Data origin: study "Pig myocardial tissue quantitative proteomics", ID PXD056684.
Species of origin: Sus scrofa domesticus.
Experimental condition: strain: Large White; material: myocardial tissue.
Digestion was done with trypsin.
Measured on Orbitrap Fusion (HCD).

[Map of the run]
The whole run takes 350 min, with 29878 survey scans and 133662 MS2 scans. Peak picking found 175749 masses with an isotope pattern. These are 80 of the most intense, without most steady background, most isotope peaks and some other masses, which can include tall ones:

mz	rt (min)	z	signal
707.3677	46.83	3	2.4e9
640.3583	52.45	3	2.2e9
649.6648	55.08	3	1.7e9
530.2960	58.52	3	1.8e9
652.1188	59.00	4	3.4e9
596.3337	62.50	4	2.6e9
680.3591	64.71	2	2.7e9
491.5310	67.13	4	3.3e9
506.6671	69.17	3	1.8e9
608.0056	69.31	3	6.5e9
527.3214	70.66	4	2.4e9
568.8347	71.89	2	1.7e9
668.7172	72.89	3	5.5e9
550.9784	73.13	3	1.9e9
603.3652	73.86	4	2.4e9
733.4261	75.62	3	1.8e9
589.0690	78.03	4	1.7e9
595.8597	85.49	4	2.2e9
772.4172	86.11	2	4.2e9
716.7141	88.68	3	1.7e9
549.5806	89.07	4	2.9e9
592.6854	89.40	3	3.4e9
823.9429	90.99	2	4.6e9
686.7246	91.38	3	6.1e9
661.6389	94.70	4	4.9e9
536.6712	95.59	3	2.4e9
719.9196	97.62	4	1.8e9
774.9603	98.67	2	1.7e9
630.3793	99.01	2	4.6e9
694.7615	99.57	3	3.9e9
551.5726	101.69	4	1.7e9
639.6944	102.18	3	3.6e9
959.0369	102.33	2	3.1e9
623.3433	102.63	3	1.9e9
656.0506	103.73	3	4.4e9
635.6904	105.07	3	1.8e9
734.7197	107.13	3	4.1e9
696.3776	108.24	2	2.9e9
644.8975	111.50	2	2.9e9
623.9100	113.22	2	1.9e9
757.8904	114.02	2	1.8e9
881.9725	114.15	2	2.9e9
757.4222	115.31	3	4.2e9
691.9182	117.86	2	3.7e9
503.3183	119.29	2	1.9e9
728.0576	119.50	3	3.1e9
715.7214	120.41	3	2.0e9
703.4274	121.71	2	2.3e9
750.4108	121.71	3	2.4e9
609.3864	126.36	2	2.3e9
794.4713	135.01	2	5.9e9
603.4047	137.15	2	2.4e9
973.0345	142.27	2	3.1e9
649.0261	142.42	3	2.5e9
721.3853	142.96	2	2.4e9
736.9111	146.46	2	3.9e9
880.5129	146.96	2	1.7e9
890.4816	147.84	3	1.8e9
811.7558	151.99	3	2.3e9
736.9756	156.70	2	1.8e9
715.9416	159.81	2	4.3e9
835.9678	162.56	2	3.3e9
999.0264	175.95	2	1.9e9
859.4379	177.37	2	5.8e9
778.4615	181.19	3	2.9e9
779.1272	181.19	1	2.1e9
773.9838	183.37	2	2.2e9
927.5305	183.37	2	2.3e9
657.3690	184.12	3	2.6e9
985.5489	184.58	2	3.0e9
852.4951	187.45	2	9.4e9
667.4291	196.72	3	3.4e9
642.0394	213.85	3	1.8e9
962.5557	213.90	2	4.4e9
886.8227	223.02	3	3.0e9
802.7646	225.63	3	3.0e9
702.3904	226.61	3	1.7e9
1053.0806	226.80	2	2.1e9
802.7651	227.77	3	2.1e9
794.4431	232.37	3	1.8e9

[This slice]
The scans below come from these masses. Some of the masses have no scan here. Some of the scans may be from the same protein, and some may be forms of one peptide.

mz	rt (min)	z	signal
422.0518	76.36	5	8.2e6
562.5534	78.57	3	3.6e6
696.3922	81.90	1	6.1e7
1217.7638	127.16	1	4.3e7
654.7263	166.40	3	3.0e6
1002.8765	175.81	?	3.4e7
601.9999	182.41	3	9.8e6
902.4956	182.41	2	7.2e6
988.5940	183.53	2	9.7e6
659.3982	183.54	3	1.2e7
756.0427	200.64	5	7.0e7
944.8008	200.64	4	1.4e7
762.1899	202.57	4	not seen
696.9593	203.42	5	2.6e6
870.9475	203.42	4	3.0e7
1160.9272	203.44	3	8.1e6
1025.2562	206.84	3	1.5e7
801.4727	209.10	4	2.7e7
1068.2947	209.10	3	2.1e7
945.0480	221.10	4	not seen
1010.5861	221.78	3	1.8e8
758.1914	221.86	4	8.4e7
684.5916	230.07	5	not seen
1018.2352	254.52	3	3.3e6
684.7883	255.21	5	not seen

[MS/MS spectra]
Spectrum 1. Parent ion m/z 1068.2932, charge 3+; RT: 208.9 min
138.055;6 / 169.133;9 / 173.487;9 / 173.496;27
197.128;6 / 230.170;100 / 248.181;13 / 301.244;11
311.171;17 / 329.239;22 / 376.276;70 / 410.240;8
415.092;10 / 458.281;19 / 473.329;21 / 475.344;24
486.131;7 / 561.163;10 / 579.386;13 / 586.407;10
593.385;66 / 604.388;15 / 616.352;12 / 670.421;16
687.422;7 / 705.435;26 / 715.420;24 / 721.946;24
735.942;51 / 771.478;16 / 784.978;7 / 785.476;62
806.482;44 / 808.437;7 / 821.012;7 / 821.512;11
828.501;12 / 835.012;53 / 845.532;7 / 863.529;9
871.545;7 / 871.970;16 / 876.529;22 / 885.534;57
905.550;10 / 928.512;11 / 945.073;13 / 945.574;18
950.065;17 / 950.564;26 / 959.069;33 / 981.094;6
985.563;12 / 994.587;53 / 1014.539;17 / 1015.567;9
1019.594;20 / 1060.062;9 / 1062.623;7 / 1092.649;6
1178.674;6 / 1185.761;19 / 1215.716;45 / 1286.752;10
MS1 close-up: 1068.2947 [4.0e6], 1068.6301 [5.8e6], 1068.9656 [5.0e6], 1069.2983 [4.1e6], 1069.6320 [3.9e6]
Call: [TMT6plex]-VETGVLK[TMT6plex]PGMVVTFAPVNVTTEVK[TMT6plex] (0.99)
Protein: a variant or close relative of Eukaryotic translation elongation factor 1 alpha 2 (EEF1A2, A0A8D0T428)
Assignments: 169.133 (internal PV-CO) | 197.128 (internal PV) | 230.170 (tag ion) | 301.244 (a1) | 311.171 (internal PVN) | 329.239 (b1) | 376.276 (y1) | 410.240 (internal PVNV) | 458.281 (b2) | 475.344 (y2) | 593.385 (b7++) | 604.388 (y3) | 616.352 (b4) | 670.421 (b9++) | 687.422 (y4-H2O) | 705.435 (y4) | 715.420 (b5) | 735.942 (b10++) | 785.476 (b11++) | 806.482 (y5) | 828.501 (b6) | 835.012 (b12++) | 876.529 (b13-H2O++) | 885.534 (b13++) | 905.550 (y6) | 950.065 (b14-H2O++) | 950.564 (b14-NH3++) | 959.069 (b14++) | 994.587 (b15++) | 1019.594 (y7) | 1062.623 (parent-NH3+++) | 1092.649 (b17++) | 1185.761 (b7) | 1215.716 (y9) | 1286.752 (y10)

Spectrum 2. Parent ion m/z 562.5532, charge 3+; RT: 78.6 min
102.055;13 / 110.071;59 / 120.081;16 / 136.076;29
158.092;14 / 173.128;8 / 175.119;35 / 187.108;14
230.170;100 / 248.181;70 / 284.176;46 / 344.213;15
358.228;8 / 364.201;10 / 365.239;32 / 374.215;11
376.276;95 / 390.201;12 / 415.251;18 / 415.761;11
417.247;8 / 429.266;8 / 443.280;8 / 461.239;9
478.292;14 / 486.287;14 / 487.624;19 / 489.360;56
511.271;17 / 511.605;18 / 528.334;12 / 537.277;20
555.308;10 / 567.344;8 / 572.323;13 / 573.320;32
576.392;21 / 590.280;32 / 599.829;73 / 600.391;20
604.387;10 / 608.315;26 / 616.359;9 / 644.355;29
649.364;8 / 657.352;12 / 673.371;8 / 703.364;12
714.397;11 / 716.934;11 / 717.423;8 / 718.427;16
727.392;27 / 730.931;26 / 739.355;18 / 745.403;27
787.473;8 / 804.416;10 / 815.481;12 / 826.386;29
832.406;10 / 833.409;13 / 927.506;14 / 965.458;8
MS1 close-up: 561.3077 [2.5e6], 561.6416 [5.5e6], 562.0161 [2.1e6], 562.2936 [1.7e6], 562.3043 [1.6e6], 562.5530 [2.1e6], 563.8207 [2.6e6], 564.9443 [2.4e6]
Call: unknown
A peptide near this m/z would explain some peaks: [TMT6plex]-AGAGSATLSMAYAGAR/3 at m/z 561.96, with 175.119 (y1) | 358.228 (b2) | 374.215 (y4) | 429.266 (b3) | 486.287 (b4) | 537.277 (y5) | 573.320 (b5) | 608.315 (y6) | 644.355 (b6) | 739.355 (y7) | 745.403 (b7) | 826.386 (y8)

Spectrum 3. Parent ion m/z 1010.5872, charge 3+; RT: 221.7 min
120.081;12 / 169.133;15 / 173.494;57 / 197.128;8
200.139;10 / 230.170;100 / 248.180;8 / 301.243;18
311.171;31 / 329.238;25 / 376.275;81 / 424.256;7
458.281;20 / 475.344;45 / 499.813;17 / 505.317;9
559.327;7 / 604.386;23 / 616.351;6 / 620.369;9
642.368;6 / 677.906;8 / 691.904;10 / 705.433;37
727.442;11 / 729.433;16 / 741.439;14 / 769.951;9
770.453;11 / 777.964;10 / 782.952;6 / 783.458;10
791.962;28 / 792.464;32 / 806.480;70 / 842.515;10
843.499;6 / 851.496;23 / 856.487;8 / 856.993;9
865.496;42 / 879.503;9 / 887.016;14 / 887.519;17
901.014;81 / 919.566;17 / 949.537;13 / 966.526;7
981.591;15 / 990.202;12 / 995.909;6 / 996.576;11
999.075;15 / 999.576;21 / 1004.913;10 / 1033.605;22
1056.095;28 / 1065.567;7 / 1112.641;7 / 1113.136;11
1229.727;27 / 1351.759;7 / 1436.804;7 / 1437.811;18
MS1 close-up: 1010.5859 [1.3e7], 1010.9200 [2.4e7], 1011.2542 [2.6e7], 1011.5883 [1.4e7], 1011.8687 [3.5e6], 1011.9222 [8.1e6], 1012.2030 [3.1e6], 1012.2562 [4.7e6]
Call: [TMT6plex]-VETGILRPGMVVTFAPVNITTEVK[TMT6plex] (0.99)
Protein: Eukaryotic translation elongation factor 1 alpha 2 (EEF1A2, A0A8D0T428)
Assignments: 120.081 (Imm-F) | 169.133 (internal PV-CO) | 197.128 (internal PV) | 230.170 (tag ion) | 301.243 (a1) | 311.171 (internal PVN) | 329.238 (b1) | 376.275 (y1) | 424.256 (internal PVNI) | 458.281 (b2) | 475.344 (y2) | 499.813 (b7++) | 559.327 (b3) | 604.386 (y3) | 616.351 (b4) | 642.368 (b10++) | 691.904 (b11++) | 705.433 (y4) | 729.433 (b5) | 741.439 (b12++) | 782.952 (b13-H2O++) | 783.458 (b13-H2O++ M+1) | 791.962 (b13++) | 792.464 (b13++ M+1) | 806.480 (y5) | 842.515 (b6) | 856.487 (b14-H2O++) | 856.993 (b14-H2O++ M+1) | 865.496 (b14++) | 901.014 (b15++) | 919.566 (y6) | 949.537 (b16++) | 981.591 (b7-NH3) | 999.075 (b17++) | 999.576 (b17++ M+1) | 1004.913 (parent-NH3+++) | 1033.605 (y7) | 1056.095 (b18++) | 1112.641 (b19++) | 1113.136 (b19++ M+1) | 1229.727 (y9)

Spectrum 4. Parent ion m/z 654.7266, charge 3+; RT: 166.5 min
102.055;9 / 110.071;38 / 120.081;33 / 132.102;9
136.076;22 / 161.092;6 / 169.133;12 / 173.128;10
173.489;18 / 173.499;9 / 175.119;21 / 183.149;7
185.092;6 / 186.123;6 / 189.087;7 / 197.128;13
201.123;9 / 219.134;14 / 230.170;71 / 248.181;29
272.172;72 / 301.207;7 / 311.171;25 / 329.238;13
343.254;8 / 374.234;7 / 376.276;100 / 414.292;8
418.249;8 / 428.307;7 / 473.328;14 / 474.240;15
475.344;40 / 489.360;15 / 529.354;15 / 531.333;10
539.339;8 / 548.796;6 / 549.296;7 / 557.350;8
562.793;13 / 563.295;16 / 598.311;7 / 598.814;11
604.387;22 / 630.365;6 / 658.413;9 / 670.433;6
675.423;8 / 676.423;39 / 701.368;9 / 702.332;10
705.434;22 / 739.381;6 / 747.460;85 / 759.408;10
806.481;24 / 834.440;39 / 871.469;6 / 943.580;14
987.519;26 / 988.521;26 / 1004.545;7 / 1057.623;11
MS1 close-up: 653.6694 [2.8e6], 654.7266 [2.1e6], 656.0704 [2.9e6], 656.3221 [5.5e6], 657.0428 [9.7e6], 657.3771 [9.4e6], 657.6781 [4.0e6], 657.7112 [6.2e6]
Compared with scan 1, the neutral mass is about 1240.70 Da lighter. Shared peaks include that scan's b1, y1, y2, y3, y4 and y5.
Call: [TMT6plex]-VVTFAPVNVTTEVK[TMT6plex] (0.99)
Protein: a variant or close relative of Eukaryotic translation elongation factor 1 alpha 2 (EEF1A2, A0A8D0T428)
Assignments: 102.055 (Imm-E) | 120.081 (Imm-F) | 230.170 (tag ion) | 311.171 (internal PVN) | 329.238 (b1) | 376.276 (y1) | 428.307 (b2) | 475.344 (y2) | 529.354 (b3) | 604.387 (y3) | 658.413 (b4-H2O) | 676.423 (b4) | 705.434 (y4) | 747.460 (b5) | 806.481 (y5) | 943.580 (b7) | 1057.623 (b8)

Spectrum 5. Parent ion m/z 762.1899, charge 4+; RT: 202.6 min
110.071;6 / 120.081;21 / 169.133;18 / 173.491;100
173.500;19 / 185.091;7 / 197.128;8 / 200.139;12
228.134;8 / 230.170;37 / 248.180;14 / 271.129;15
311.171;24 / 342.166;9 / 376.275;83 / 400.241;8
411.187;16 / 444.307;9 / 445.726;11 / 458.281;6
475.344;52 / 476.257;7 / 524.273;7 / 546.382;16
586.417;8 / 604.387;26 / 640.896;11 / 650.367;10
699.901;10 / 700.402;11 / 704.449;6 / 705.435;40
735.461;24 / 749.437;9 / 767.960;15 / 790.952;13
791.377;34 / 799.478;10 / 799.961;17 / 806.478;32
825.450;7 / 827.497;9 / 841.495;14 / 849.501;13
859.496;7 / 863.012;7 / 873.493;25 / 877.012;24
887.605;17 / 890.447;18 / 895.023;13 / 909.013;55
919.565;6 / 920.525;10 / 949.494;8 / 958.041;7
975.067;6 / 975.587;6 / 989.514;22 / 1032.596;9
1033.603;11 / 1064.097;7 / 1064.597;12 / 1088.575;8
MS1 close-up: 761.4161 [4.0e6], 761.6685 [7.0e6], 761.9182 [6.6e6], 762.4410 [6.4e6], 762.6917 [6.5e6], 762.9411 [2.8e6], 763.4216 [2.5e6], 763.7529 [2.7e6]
Relative to scan 3, the neutral mass is about 15.99 Da heavier. Recurring here: scan 3's b2, y1, y2, y3, y4, y5, y6 and y7. Moved by the same mass, divided by the ion's charge: scan 3's b10++ to 650.367, b11++ to 699.901, b12++ to 749.437, b13++ to 799.961, b14++ to 873.493.
Call: [TMT6plex]-VETGILRPGM[Oxidation]VVTFAPVNITTEVK[TMT6plex] (0.99)
Protein: Eukaryotic translation elongation factor 1 alpha 2 (EEF1A2, A0A8D0T428)
Assignments: 120.081 (Imm-F) | 230.170 (tag ion) | 311.171 (internal PVN) | 376.275 (y1) | 458.281 (b2) | 475.344 (y2) | 604.387 (y3) | 650.367 (b10++) | 699.901 (b11++) | 700.402 (b11++ M+1) | 705.435 (y4) | 749.437 (b12++) | 790.952 (b13-H2O++) | 799.961 (b13++) | 806.478 (y5) | 873.493 (b14++) | 909.013 (b15++) | 919.565 (y6) | 1033.603 (y7) | 1064.097 (b18++) | 1064.597 (b18++ M+1)

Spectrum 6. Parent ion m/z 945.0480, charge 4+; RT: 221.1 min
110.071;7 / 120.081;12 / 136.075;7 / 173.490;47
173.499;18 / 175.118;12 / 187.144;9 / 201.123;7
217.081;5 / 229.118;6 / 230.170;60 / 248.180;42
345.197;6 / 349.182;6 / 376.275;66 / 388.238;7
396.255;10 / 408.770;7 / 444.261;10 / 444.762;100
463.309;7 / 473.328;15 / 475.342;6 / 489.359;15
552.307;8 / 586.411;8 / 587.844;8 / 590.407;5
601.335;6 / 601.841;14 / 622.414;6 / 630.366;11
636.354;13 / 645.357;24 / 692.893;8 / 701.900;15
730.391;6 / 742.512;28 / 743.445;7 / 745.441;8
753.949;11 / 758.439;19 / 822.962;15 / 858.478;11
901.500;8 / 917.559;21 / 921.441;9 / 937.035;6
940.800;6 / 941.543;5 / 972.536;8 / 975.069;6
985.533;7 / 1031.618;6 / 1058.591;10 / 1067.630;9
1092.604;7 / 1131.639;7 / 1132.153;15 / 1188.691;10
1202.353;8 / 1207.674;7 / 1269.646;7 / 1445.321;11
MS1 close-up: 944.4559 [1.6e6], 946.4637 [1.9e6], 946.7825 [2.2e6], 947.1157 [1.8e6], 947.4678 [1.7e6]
Call: [TMT6plex]-K[TMT6plex]EGN[Deamidated]ASGVSLLEALDTILPPTRPTDK[TMT6plex]PLR (0.85); alternatively something else (0.15)
Protein: Eukaryotic translation elongation factor 1 alpha 2 (EEF1A2, A0A8D0T428)
Assignments: 175.118 (y1) | 201.123 (internal SL) | 217.081 (internal DT) | 229.118 (internal LD) | 230.170 (tag ion) | 444.762 (b4++) | 552.307 (b7++) | 601.841 (b8++) | 636.354 (b9-H2O++) | 645.357 (b9++) | 692.893 (b10-H2O++) | 701.900 (b10++) | 742.512 (y4) | 745.441 (y11-NH3++) | 753.949 (y11++) | 758.439 (b11++) | 822.962 (b12++) | 858.478 (b13++) | 917.559 (y14++) | 941.543 (b5-H2O) | 972.536 (b15++) | 975.069 (y15++) | 1031.618 (y16++) | 1445.321 (y25++)

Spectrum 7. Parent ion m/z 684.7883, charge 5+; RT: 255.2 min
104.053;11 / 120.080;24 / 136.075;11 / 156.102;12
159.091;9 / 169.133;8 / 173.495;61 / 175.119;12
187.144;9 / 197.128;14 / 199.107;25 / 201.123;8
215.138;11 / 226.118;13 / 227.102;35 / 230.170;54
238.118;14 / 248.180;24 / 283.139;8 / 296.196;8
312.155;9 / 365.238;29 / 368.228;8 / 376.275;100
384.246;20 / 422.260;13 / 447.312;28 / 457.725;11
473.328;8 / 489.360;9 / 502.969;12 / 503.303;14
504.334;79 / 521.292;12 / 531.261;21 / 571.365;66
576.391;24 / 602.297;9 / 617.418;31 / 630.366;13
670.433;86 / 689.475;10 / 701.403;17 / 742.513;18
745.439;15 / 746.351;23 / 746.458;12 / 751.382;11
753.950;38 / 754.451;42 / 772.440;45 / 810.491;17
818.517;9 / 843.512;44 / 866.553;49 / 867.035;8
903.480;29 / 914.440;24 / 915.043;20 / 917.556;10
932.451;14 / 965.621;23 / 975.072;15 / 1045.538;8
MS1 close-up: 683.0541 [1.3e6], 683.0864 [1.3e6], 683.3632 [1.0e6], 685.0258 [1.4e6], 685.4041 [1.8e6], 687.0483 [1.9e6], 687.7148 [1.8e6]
Compared with scan 6, the neutral mass is about 357.26 Da lighter. The peaks in common include that scan's y1, y4, y11++, y14++ and y15++.
Call: [TMT6plex]-EGN[Deamidated]ASGVSLLEALDTILPPTRPTDK[TMT6plex]PLR (0.85); alternatively something else (0.15)
Protein: Eukaryotic translation elongation factor 1 alpha 2 (EEF1A2, A0A8D0T428)
Assignments: 175.119 (y1) | 230.170 (tag ion) | 368.228 (y3-NH3) | 502.969 (y11+++) | 503.303 (y11+++ M+1) | 531.261 (b3) | 602.297 (b4) | 742.513 (y4) | 745.439 (y11-NH3++) | 746.351 (b6) | 753.950 (y11++) | 754.451 (y11++ M+1) | 810.491 (y12++) | 867.035 (y13++) | 914.440 (b8-H2O) | 917.556 (y14++) | 932.451 (b8) | 975.072 (y15++) | 1045.538 (b9)

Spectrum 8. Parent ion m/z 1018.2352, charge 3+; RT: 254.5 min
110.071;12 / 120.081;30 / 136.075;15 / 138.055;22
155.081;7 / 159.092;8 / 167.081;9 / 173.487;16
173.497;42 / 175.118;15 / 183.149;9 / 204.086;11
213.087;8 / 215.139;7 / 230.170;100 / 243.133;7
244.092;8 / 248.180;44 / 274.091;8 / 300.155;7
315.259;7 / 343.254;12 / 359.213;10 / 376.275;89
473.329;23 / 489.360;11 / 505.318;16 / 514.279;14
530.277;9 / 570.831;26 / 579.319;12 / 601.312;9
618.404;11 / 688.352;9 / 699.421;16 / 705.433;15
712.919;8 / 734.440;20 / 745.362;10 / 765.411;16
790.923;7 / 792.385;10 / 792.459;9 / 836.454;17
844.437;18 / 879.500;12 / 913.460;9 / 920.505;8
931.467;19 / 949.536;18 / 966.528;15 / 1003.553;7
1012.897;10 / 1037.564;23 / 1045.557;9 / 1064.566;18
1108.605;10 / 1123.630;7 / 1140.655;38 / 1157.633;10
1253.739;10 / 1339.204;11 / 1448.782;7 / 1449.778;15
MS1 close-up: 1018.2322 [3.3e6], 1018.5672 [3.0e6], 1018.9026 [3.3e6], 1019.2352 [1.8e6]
Call: [TMT6plex]-EGNASGVSLLEALDTILPPTRPTDK[TMT6plex] (0.99)
Protein: Eukaryotic translation elongation factor 1 alpha 2 (EEF1A2, A0A8D0T428)
Assignments: 230.170 (tag ion) | 300.155 (internal ALD) | 359.213 (b1) | 376.275 (y1) | 530.277 (b3) | 570.831 (y8++) | 601.312 (b4) | 734.440 (y11++) | 745.362 (b6) | 844.437 (b7) | 913.460 (b8-H2O) | 931.467 (b8) | 1123.630 (y8-NH3) | 1140.655 (y8) | 1157.633 (b10) | 1253.739 (y9) | 1339.204 (b24++)

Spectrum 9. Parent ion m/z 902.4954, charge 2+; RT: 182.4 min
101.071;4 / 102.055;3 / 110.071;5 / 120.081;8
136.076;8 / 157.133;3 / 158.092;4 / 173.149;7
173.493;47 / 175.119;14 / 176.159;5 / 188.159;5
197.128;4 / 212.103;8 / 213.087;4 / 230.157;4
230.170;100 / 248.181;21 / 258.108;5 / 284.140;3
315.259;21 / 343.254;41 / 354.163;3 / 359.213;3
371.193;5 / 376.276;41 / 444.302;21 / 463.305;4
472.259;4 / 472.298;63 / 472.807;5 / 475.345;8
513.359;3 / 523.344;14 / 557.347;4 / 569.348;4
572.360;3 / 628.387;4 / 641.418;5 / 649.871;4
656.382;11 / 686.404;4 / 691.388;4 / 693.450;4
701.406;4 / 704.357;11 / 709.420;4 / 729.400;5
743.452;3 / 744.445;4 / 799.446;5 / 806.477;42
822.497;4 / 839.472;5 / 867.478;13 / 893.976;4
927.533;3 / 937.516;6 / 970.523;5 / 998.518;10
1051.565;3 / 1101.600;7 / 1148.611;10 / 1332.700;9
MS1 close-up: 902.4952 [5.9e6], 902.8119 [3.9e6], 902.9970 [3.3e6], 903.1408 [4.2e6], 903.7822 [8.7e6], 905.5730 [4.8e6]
Call: [TMT6plex]-LEPSPNMPWFK[TMT6plex] (0.99)
Protein: Eukaryotic translation elongation factor 1 alpha 2 (EEF1A2, A0A8D0T428)
Assignments: 102.055 (Imm-E) | 120.081 (Imm-F) | 212.103 (internal PN) | 230.170 (tag ion) | 284.140 (internal PW) | 315.259 (a1) | 343.254 (b1) | 376.276 (y1) | 444.302 (a2) | 472.298 (b2) | 523.344 (y2) | 569.348 (b3) | 628.387 (a4) | 656.382 (b4) | 709.420 (y3) | 806.477 (y4) | 867.478 (b6) | 893.976 (parent-NH3++) | 937.516 (y5) | 970.523 (a7) | 998.518 (b7) | 1051.565 (y6) | 1148.611 (y7) | 1332.700 (y9)

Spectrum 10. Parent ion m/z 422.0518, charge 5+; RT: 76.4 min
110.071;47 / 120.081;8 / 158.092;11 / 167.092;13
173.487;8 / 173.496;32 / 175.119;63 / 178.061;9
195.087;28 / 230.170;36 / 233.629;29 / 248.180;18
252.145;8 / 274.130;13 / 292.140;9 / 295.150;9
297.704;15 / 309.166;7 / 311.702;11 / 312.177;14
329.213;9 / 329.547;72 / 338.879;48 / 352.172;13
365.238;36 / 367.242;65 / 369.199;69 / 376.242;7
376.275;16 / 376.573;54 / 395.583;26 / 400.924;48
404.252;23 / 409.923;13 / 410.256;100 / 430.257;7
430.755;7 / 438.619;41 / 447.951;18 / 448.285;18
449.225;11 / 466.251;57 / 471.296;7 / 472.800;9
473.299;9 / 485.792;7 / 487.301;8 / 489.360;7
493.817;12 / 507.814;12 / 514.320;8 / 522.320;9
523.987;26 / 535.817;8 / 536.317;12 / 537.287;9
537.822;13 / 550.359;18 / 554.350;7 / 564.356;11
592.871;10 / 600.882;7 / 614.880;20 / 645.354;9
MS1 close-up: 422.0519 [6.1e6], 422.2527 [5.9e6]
Call: [TMT6plex]-TK[TMT6plex]YYITIIDAPGHR (0.90)
Protein: Eukaryotic translation elongation factor 1 alpha 2 (EEF1A2, A0A8D0T428)
Assignments: 110.071 (Imm-H) | 158.092 (y1-NH3) | 175.119 (y1) | 230.170 (tag ion) | 233.629 (y4++) | 292.140 (internal PGH) | 295.150 (y2-NH3) | 312.177 (y2) | 352.172 (y3-NH3) | 369.199 (y3) | 449.225 (y4-NH3) | 466.251 (y4) | 537.287 (y5)

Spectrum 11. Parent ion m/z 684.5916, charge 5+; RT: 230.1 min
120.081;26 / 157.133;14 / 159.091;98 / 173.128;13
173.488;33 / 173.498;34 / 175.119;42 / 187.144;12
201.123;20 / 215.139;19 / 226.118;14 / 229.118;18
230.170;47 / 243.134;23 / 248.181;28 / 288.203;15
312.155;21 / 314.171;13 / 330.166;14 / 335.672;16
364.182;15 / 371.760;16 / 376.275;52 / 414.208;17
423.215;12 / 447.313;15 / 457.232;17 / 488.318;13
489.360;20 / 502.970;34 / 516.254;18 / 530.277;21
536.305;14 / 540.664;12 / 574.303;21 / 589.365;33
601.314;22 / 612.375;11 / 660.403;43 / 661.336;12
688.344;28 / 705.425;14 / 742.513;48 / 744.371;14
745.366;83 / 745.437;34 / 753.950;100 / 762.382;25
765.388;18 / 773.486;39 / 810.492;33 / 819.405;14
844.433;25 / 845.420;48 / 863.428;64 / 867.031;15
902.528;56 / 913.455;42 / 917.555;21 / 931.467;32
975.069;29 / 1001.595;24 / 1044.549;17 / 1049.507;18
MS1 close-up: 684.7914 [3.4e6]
Against scan 7, this peptide measures about 0.98 Da lighter. Shared peaks include scan 7's y1, y4, y11++, y11+++, y12++, y13++, y14++ and y15++. Shifted by that mass: scan 7's b3 to 530.277, b4 to 601.314, b6 to 745.366, b8 to 931.467, b9 to 1044.549.
Call: [TMT6plex]-EGNASGVSLLEALDTILPPTRPTDK[TMT6plex]PLR (0.99)
Protein: Eukaryotic translation elongation factor 1 alpha 2 (EEF1A2, A0A8D0T428)
Assignments: 175.119 (y1) | 230.170 (tag ion) | 288.203 (y2) | 312.155 (internal LDT-H2O) | 314.171 (internal LEA) | 330.166 (internal LDT) | 371.760 (y4++) | 502.970 (y11+++) | 530.277 (b3) | 540.664 (y12+++) | 601.314 (b4) | 688.344 (b5) | 705.425 (y10++) | 742.513 (y4) | 745.366 (b6) | 745.437 (y11-NH3++) | 753.950 (y11++) | 810.492 (y12++) | 844.433 (b7) | 867.031 (y13++) | 913.455 (b8-H2O) | 917.555 (y14++) | 931.467 (b8) | 975.069 (y15++) | 1044.549 (b9)
Probably mixed in: [TMT6plex]-QTDSTTWVELATTVIR/3 at m/z 684.04, with 488.318 (y4) | 574.303 (b3) | 589.365 (y5) | 660.403 (y6) | 661.336 (b4) | 762.382 (b5) | 773.486 (y7) | 863.428 (b6) | 902.528 (y8) | 1001.595 (y9) | 1049.507 (b7)

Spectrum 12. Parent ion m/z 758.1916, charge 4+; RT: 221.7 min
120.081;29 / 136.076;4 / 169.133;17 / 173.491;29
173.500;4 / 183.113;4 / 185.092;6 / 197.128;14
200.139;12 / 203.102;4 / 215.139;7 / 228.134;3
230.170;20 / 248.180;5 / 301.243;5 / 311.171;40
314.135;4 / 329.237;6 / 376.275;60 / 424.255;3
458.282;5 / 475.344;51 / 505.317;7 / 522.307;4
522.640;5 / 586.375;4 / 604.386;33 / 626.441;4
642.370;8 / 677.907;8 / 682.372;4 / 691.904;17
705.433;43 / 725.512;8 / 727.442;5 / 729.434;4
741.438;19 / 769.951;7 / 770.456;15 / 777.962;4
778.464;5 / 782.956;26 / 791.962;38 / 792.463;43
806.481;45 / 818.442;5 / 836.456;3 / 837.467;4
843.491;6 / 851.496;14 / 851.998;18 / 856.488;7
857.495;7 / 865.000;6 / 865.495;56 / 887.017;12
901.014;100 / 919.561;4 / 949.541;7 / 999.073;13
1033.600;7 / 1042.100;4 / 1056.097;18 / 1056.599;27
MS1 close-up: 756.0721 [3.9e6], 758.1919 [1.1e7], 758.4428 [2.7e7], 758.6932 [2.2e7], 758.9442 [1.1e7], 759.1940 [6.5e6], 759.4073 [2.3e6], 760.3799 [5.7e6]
The same neutral mass as scan 3, at another charge and at about the same time. Shared peaks include that scan's b18++, y1, y2, y3, y4, y5, y6 and y7.
Call: [TMT6plex]-VETGILRPGMVVTFAPVNITTEVK[TMT6plex] (0.99)
Protein: Eukaryotic translation elongation factor 1 alpha 2 (EEF1A2, A0A8D0T428)
Assignments: 120.081 (Imm-F) | 169.133 (internal PV-CO) | 185.092 (internal TT-H2O) | 197.128 (internal PV) | 200.139 (internal NI-CO) | 203.102 (internal TT) | 215.139 (internal IT) | 228.134 (internal NI) | 230.170 (tag ion) | 301.243 (a1) | 311.171 (internal PVN) | 329.237 (b1) | 376.275 (y1) | 424.255 (internal PVNI) | 458.282 (b2) | 475.344 (y2) | 586.375 (y3-H2O) | 604.386 (y3) | 642.370 (b10++) | 691.904 (b11++) | 705.433 (y4) | 729.434 (b5) | 741.438 (b12++) | 782.956 (b13-H2O++) | 791.962 (b13++) | 792.463 (b13++ M+1) | 806.481 (y5) | 856.488 (b14-H2O++) | 865.000 (y14-H2O++) | 865.495 (b14++) | 901.014 (b15++) | 919.561 (y6) | 949.541 (b16++) | 999.073 (b17++) | 1033.600 (y7) | 1056.097 (b18++) | 1056.599 (b18++ M+1)

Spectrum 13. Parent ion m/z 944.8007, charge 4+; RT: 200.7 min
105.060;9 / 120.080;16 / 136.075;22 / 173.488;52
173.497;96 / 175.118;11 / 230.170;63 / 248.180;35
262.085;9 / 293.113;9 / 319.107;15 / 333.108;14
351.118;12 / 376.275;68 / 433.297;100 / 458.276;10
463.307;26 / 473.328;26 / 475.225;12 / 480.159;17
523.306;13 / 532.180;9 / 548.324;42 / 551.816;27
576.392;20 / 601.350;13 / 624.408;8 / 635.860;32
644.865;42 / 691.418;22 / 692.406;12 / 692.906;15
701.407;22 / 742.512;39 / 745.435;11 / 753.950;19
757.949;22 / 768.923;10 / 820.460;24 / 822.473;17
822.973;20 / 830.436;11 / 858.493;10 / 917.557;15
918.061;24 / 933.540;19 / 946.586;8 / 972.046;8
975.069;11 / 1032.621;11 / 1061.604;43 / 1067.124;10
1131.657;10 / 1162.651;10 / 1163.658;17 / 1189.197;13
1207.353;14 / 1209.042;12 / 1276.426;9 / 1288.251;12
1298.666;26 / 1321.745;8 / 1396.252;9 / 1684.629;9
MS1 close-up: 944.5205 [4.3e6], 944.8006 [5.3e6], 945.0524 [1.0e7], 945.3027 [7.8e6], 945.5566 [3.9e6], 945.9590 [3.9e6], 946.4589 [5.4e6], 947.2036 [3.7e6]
Relative to scan 6, this peptide measures about 0.99 Da lighter. Recurring here: that scan's y1, y4, y11++, y14++ and y15++. Moved by the same mass, divided by the ion's charge: that scan's b7++ to 551.816, b8++ to 601.350, b9++ to 644.865, b10++ to 701.407, b11++ to 757.949.
Call: [TMT6plex]-K[TMT6plex]EGNASGVSLLEALDTILPPTRPTDK[TMT6plex]PLR (0.90)
Protein: Eukaryotic translation elongation factor 1 alpha 2 (EEF1A2, A0A8D0T428)
Assignments: 175.118 (y1) | 230.170 (tag ion) | 523.306 (b6++) | 551.816 (b7++) | 601.350 (b8++) | 635.860 (b9-H2O++) | 644.865 (b9++) | 692.406 (b10-H2O++) | 692.906 (b10-H2O++ M+1) | 701.407 (b10++) | 742.512 (y4) | 745.435 (y11-NH3++) | 753.950 (y11++) | 757.949 (b11++) | 822.473 (b12++) | 822.973 (b12++ M+1) | 917.557 (y14++) | 918.061 (y14++ M+1) | 972.046 (b15++) | 975.069 (y15++) | 1067.124 (y17++) | 1131.657 (y18++) | 1163.658 (b27+++) | 1288.251 (y21++)

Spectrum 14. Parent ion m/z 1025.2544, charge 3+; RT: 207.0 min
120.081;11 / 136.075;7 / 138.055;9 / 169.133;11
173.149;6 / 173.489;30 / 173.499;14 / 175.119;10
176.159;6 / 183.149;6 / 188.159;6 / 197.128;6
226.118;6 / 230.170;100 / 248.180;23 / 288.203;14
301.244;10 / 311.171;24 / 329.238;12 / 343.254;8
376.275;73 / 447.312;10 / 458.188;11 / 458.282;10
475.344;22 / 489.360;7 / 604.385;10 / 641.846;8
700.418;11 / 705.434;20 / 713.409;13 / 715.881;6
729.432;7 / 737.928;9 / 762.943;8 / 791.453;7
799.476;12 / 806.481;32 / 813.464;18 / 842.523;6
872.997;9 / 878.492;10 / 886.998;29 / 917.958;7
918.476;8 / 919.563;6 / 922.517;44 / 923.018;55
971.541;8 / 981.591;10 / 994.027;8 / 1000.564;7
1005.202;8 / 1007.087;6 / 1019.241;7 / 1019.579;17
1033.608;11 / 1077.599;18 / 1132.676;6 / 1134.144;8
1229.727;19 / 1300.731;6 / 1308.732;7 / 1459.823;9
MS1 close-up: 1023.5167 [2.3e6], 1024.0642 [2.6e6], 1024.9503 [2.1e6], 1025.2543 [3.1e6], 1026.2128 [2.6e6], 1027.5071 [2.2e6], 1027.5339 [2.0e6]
Compared with scan 5, this peptide measures about 28.01 Da heavier. Shared peaks include scan 5's b2, y1, y2, y3, y4, y5, y6 and y7. Moved by the same mass, divided by the ion's charge: that scan's b15++ to 923.018.
Call: [TMT6plex]-VETGILRP[Oxidation]GMVVT[Formyl]FAPVNITTEVK[TMT6plex] (0.55); alternatively [TMT6plex]-VETGILRPGM[Oxidation]VVT[Formyl]FAPVNITTEVK[TMT6plex] (0.30); alternatively something else (0.15)
Protein: Eukaryotic translation elongation factor 1 alpha 2 (EEF1A2, A0A8D0T428)
Assignments under the best match: 120.081 (Imm-F) | 169.133 (internal PV-CO) | 197.128 (internal PV) | 230.170 (tag ion) | 301.244 (a1) | 311.171 (internal PVN) | 329.238 (b1) | 376.275 (y1) | 458.282 (b2) | 475.344 (y2) | 604.385 (y3) | 705.434 (y4) | 729.432 (b5) | 806.481 (y5) | 842.523 (b6) | 878.492 (b14-H2O++) | 919.563 (y6) | 923.018 (b15++) | 971.541 (b16++) | 981.591 (b7-NH3) | 1019.241 (parent-H2O+++) | 1019.579 (parent-NH3+++) | 1033.608 (y7) | 1132.676 (y8) | 1229.727 (y9) | 1308.732 (y22++)

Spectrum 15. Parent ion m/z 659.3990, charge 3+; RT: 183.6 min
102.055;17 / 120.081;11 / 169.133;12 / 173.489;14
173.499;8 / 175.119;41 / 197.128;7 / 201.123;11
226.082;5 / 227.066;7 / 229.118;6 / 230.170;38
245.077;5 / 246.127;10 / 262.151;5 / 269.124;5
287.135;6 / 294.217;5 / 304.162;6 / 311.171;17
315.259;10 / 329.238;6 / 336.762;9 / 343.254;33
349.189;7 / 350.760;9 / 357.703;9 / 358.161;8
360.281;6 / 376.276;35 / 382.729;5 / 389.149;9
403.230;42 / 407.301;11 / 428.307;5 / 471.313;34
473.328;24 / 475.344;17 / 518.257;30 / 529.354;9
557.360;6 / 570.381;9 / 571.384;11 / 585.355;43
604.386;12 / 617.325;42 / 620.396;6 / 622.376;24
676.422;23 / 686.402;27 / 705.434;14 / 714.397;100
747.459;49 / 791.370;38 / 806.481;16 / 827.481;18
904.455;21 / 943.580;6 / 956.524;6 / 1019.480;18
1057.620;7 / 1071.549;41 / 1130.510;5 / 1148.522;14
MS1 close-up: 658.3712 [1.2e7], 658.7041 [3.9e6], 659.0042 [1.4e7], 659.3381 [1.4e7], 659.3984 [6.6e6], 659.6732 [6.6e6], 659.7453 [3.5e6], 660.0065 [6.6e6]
Relative to scan 12, this peptide measures about 1053.56 Da lighter. The peaks in common include that scan's b1, y1, y2, y3, y4 and y5.
Call: [TMT6plex]-VVTFAPVNITTEVK[TMT6plex] (0.99)
Protein: Eukaryotic translation elongation factor 1 alpha 2 (EEF1A2, A0A8D0T428)
Assignments: 102.055 (Imm-E) | 120.081 (Imm-F) | 230.170 (tag ion) | 329.238 (b1) | 376.276 (y1) | 428.307 (b2) | 475.344 (y2) | 529.354 (b3) | 604.386 (y3) | 676.422 (b4) | 705.434 (y4) | 747.459 (b5) | 806.481 (y5) | 943.580 (b7) | 1057.620 (b8)

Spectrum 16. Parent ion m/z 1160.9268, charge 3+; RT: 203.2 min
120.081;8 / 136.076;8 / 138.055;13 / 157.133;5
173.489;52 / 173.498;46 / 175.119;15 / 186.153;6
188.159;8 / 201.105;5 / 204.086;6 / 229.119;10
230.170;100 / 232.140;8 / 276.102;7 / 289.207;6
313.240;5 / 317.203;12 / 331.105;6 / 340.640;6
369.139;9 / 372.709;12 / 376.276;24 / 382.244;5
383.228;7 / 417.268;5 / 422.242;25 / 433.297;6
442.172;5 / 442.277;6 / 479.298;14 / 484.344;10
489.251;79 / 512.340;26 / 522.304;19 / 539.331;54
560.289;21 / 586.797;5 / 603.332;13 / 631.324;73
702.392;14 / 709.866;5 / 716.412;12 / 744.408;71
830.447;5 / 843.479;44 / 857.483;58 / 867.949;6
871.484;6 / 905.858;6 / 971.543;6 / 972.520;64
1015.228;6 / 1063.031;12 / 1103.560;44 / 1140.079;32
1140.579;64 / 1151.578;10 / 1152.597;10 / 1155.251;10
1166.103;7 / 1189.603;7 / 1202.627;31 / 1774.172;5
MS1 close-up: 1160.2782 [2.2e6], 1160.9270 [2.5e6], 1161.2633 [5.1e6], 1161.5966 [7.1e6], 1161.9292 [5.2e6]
Call: [TMT6plex]-SGDAAIVEMVPGK[TMT6plex]PMC[Carbamidomethyl]VESFSQYPPLGR (0.99)
Protein: Eukaryotic translation elongation factor 1 alpha 2 (EEF1A2, A0A8D0T428)
Assignments: 120.081 (Imm-F) | 136.076 (Imm-Y) | 175.119 (y1) | 229.119 (internal VE) | 230.170 (tag ion) | 232.140 (y2) | 289.207 (a1) | 317.203 (b1) | 442.277 (y4) | 489.251 (b3) | 512.340 (internal PGK[TMT6plex]) | 522.304 (y5-NH3) | 539.331 (y5) | 560.289 (b4) | 603.332 (a5) | 631.324 (b5) | 702.392 (y6) | 716.412 (a6) | 744.408 (b6) | 830.447 (y7) | 843.479 (b7) | 857.483 (b13++) | 972.520 (b8) | 1103.560 (b9) | 1140.079 (y18++) | 1140.579 (y18++ M+1) | 1151.578 (y10) | 1155.251 (parent-NH3+++) | 1189.603 (y19++) | 1202.627 (b10)

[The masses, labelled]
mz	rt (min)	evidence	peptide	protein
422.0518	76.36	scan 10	[TMT6plex]-TK[TMT6plex]YYITIIDAPGHR	EEF1A2
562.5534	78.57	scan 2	no label	-
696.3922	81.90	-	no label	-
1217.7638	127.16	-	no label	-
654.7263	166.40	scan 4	[TMT6plex]-VVTFAPVNVTTEVK[TMT6plex]	a variant or close relative of EEF1A2
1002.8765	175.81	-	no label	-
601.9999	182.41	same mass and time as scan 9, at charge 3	[TMT6plex]-LEPSPNMPWFK[TMT6plex]	EEF1A2
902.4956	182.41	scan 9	[TMT6plex]-LEPSPNMPWFK[TMT6plex]	EEF1A2
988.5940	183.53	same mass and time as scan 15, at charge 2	[TMT6plex]-VVTFAPVNITTEVK[TMT6plex]	EEF1A2
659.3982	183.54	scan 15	[TMT6plex]-VVTFAPVNITTEVK[TMT6plex]	EEF1A2
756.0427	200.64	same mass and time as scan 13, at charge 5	[TMT6plex]-K[TMT6plex]EGNASGVSLLEALDTILPPTRPTDK[TMT6plex]PLR	EEF1A2
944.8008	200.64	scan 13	[TMT6plex]-K[TMT6plex]EGNASGVSLLEALDTILPPTRPTDK[TMT6plex]PLR	EEF1A2
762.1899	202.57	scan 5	[TMT6plex]-VETGILRPGM[Oxidation]VVTFAPVNITTEVK[TMT6plex]	EEF1A2
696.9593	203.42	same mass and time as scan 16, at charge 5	[TMT6plex]-SGDAAIVEMVPGK[TMT6plex]PMC[Carbamidomethyl]VESFSQYPPLGR	EEF1A2
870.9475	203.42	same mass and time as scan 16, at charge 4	[TMT6plex]-SGDAAIVEMVPGK[TMT6plex]PMC[Carbamidomethyl]VESFSQYPPLGR	EEF1A2
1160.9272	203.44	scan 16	[TMT6plex]-SGDAAIVEMVPGK[TMT6plex]PMC[Carbamidomethyl]VESFSQYPPLGR	EEF1A2
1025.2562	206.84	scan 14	[TMT6plex]-VETGILRP[Oxidation]GMVVT[Formyl]FAPVNITTEVK[TMT6plex] (site uncertain)	EEF1A2
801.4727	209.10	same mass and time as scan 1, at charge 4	[TMT6plex]-VETGVLK[TMT6plex]PGMVVTFAPVNVTTEVK[TMT6plex]	a variant or close relative of EEF1A2
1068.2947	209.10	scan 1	[TMT6plex]-VETGVLK[TMT6plex]PGMVVTFAPVNVTTEVK[TMT6plex]	a variant or close relative of EEF1A2
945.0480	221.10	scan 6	[TMT6plex]-K[TMT6plex]EGN[Deamidated]ASGVSLLEALDTILPPTRPTDK[TMT6plex]PLR	EEF1A2
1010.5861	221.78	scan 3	[TMT6plex]-VETGILRPGMVVTFAPVNITTEVK[TMT6plex]	EEF1A2
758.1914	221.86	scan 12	[TMT6plex]-VETGILRPGMVVTFAPVNITTEVK[TMT6plex]	EEF1A2
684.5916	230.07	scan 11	[TMT6plex]-EGNASGVSLLEALDTILPPTRPTDK[TMT6plex]PLR	EEF1A2
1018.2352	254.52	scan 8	[TMT6plex]-EGNASGVSLLEALDTILPPTRPTDK[TMT6plex]	EEF1A2
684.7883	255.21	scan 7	[TMT6plex]-EGN[Deamidated]ASGVSLLEALDTILPPTRPTDK[TMT6plex]PLR	EEF1A2

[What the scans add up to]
- Scans 1, 3, 4, 5, 6, 7, 8, 9, 10, 11, 12, 13, 14, 15 and 16: 10 peptides of Eukaryotic translation elongation factor 1 alpha 2 (EEF1A2, A0A8D0T428) or of its close relatives.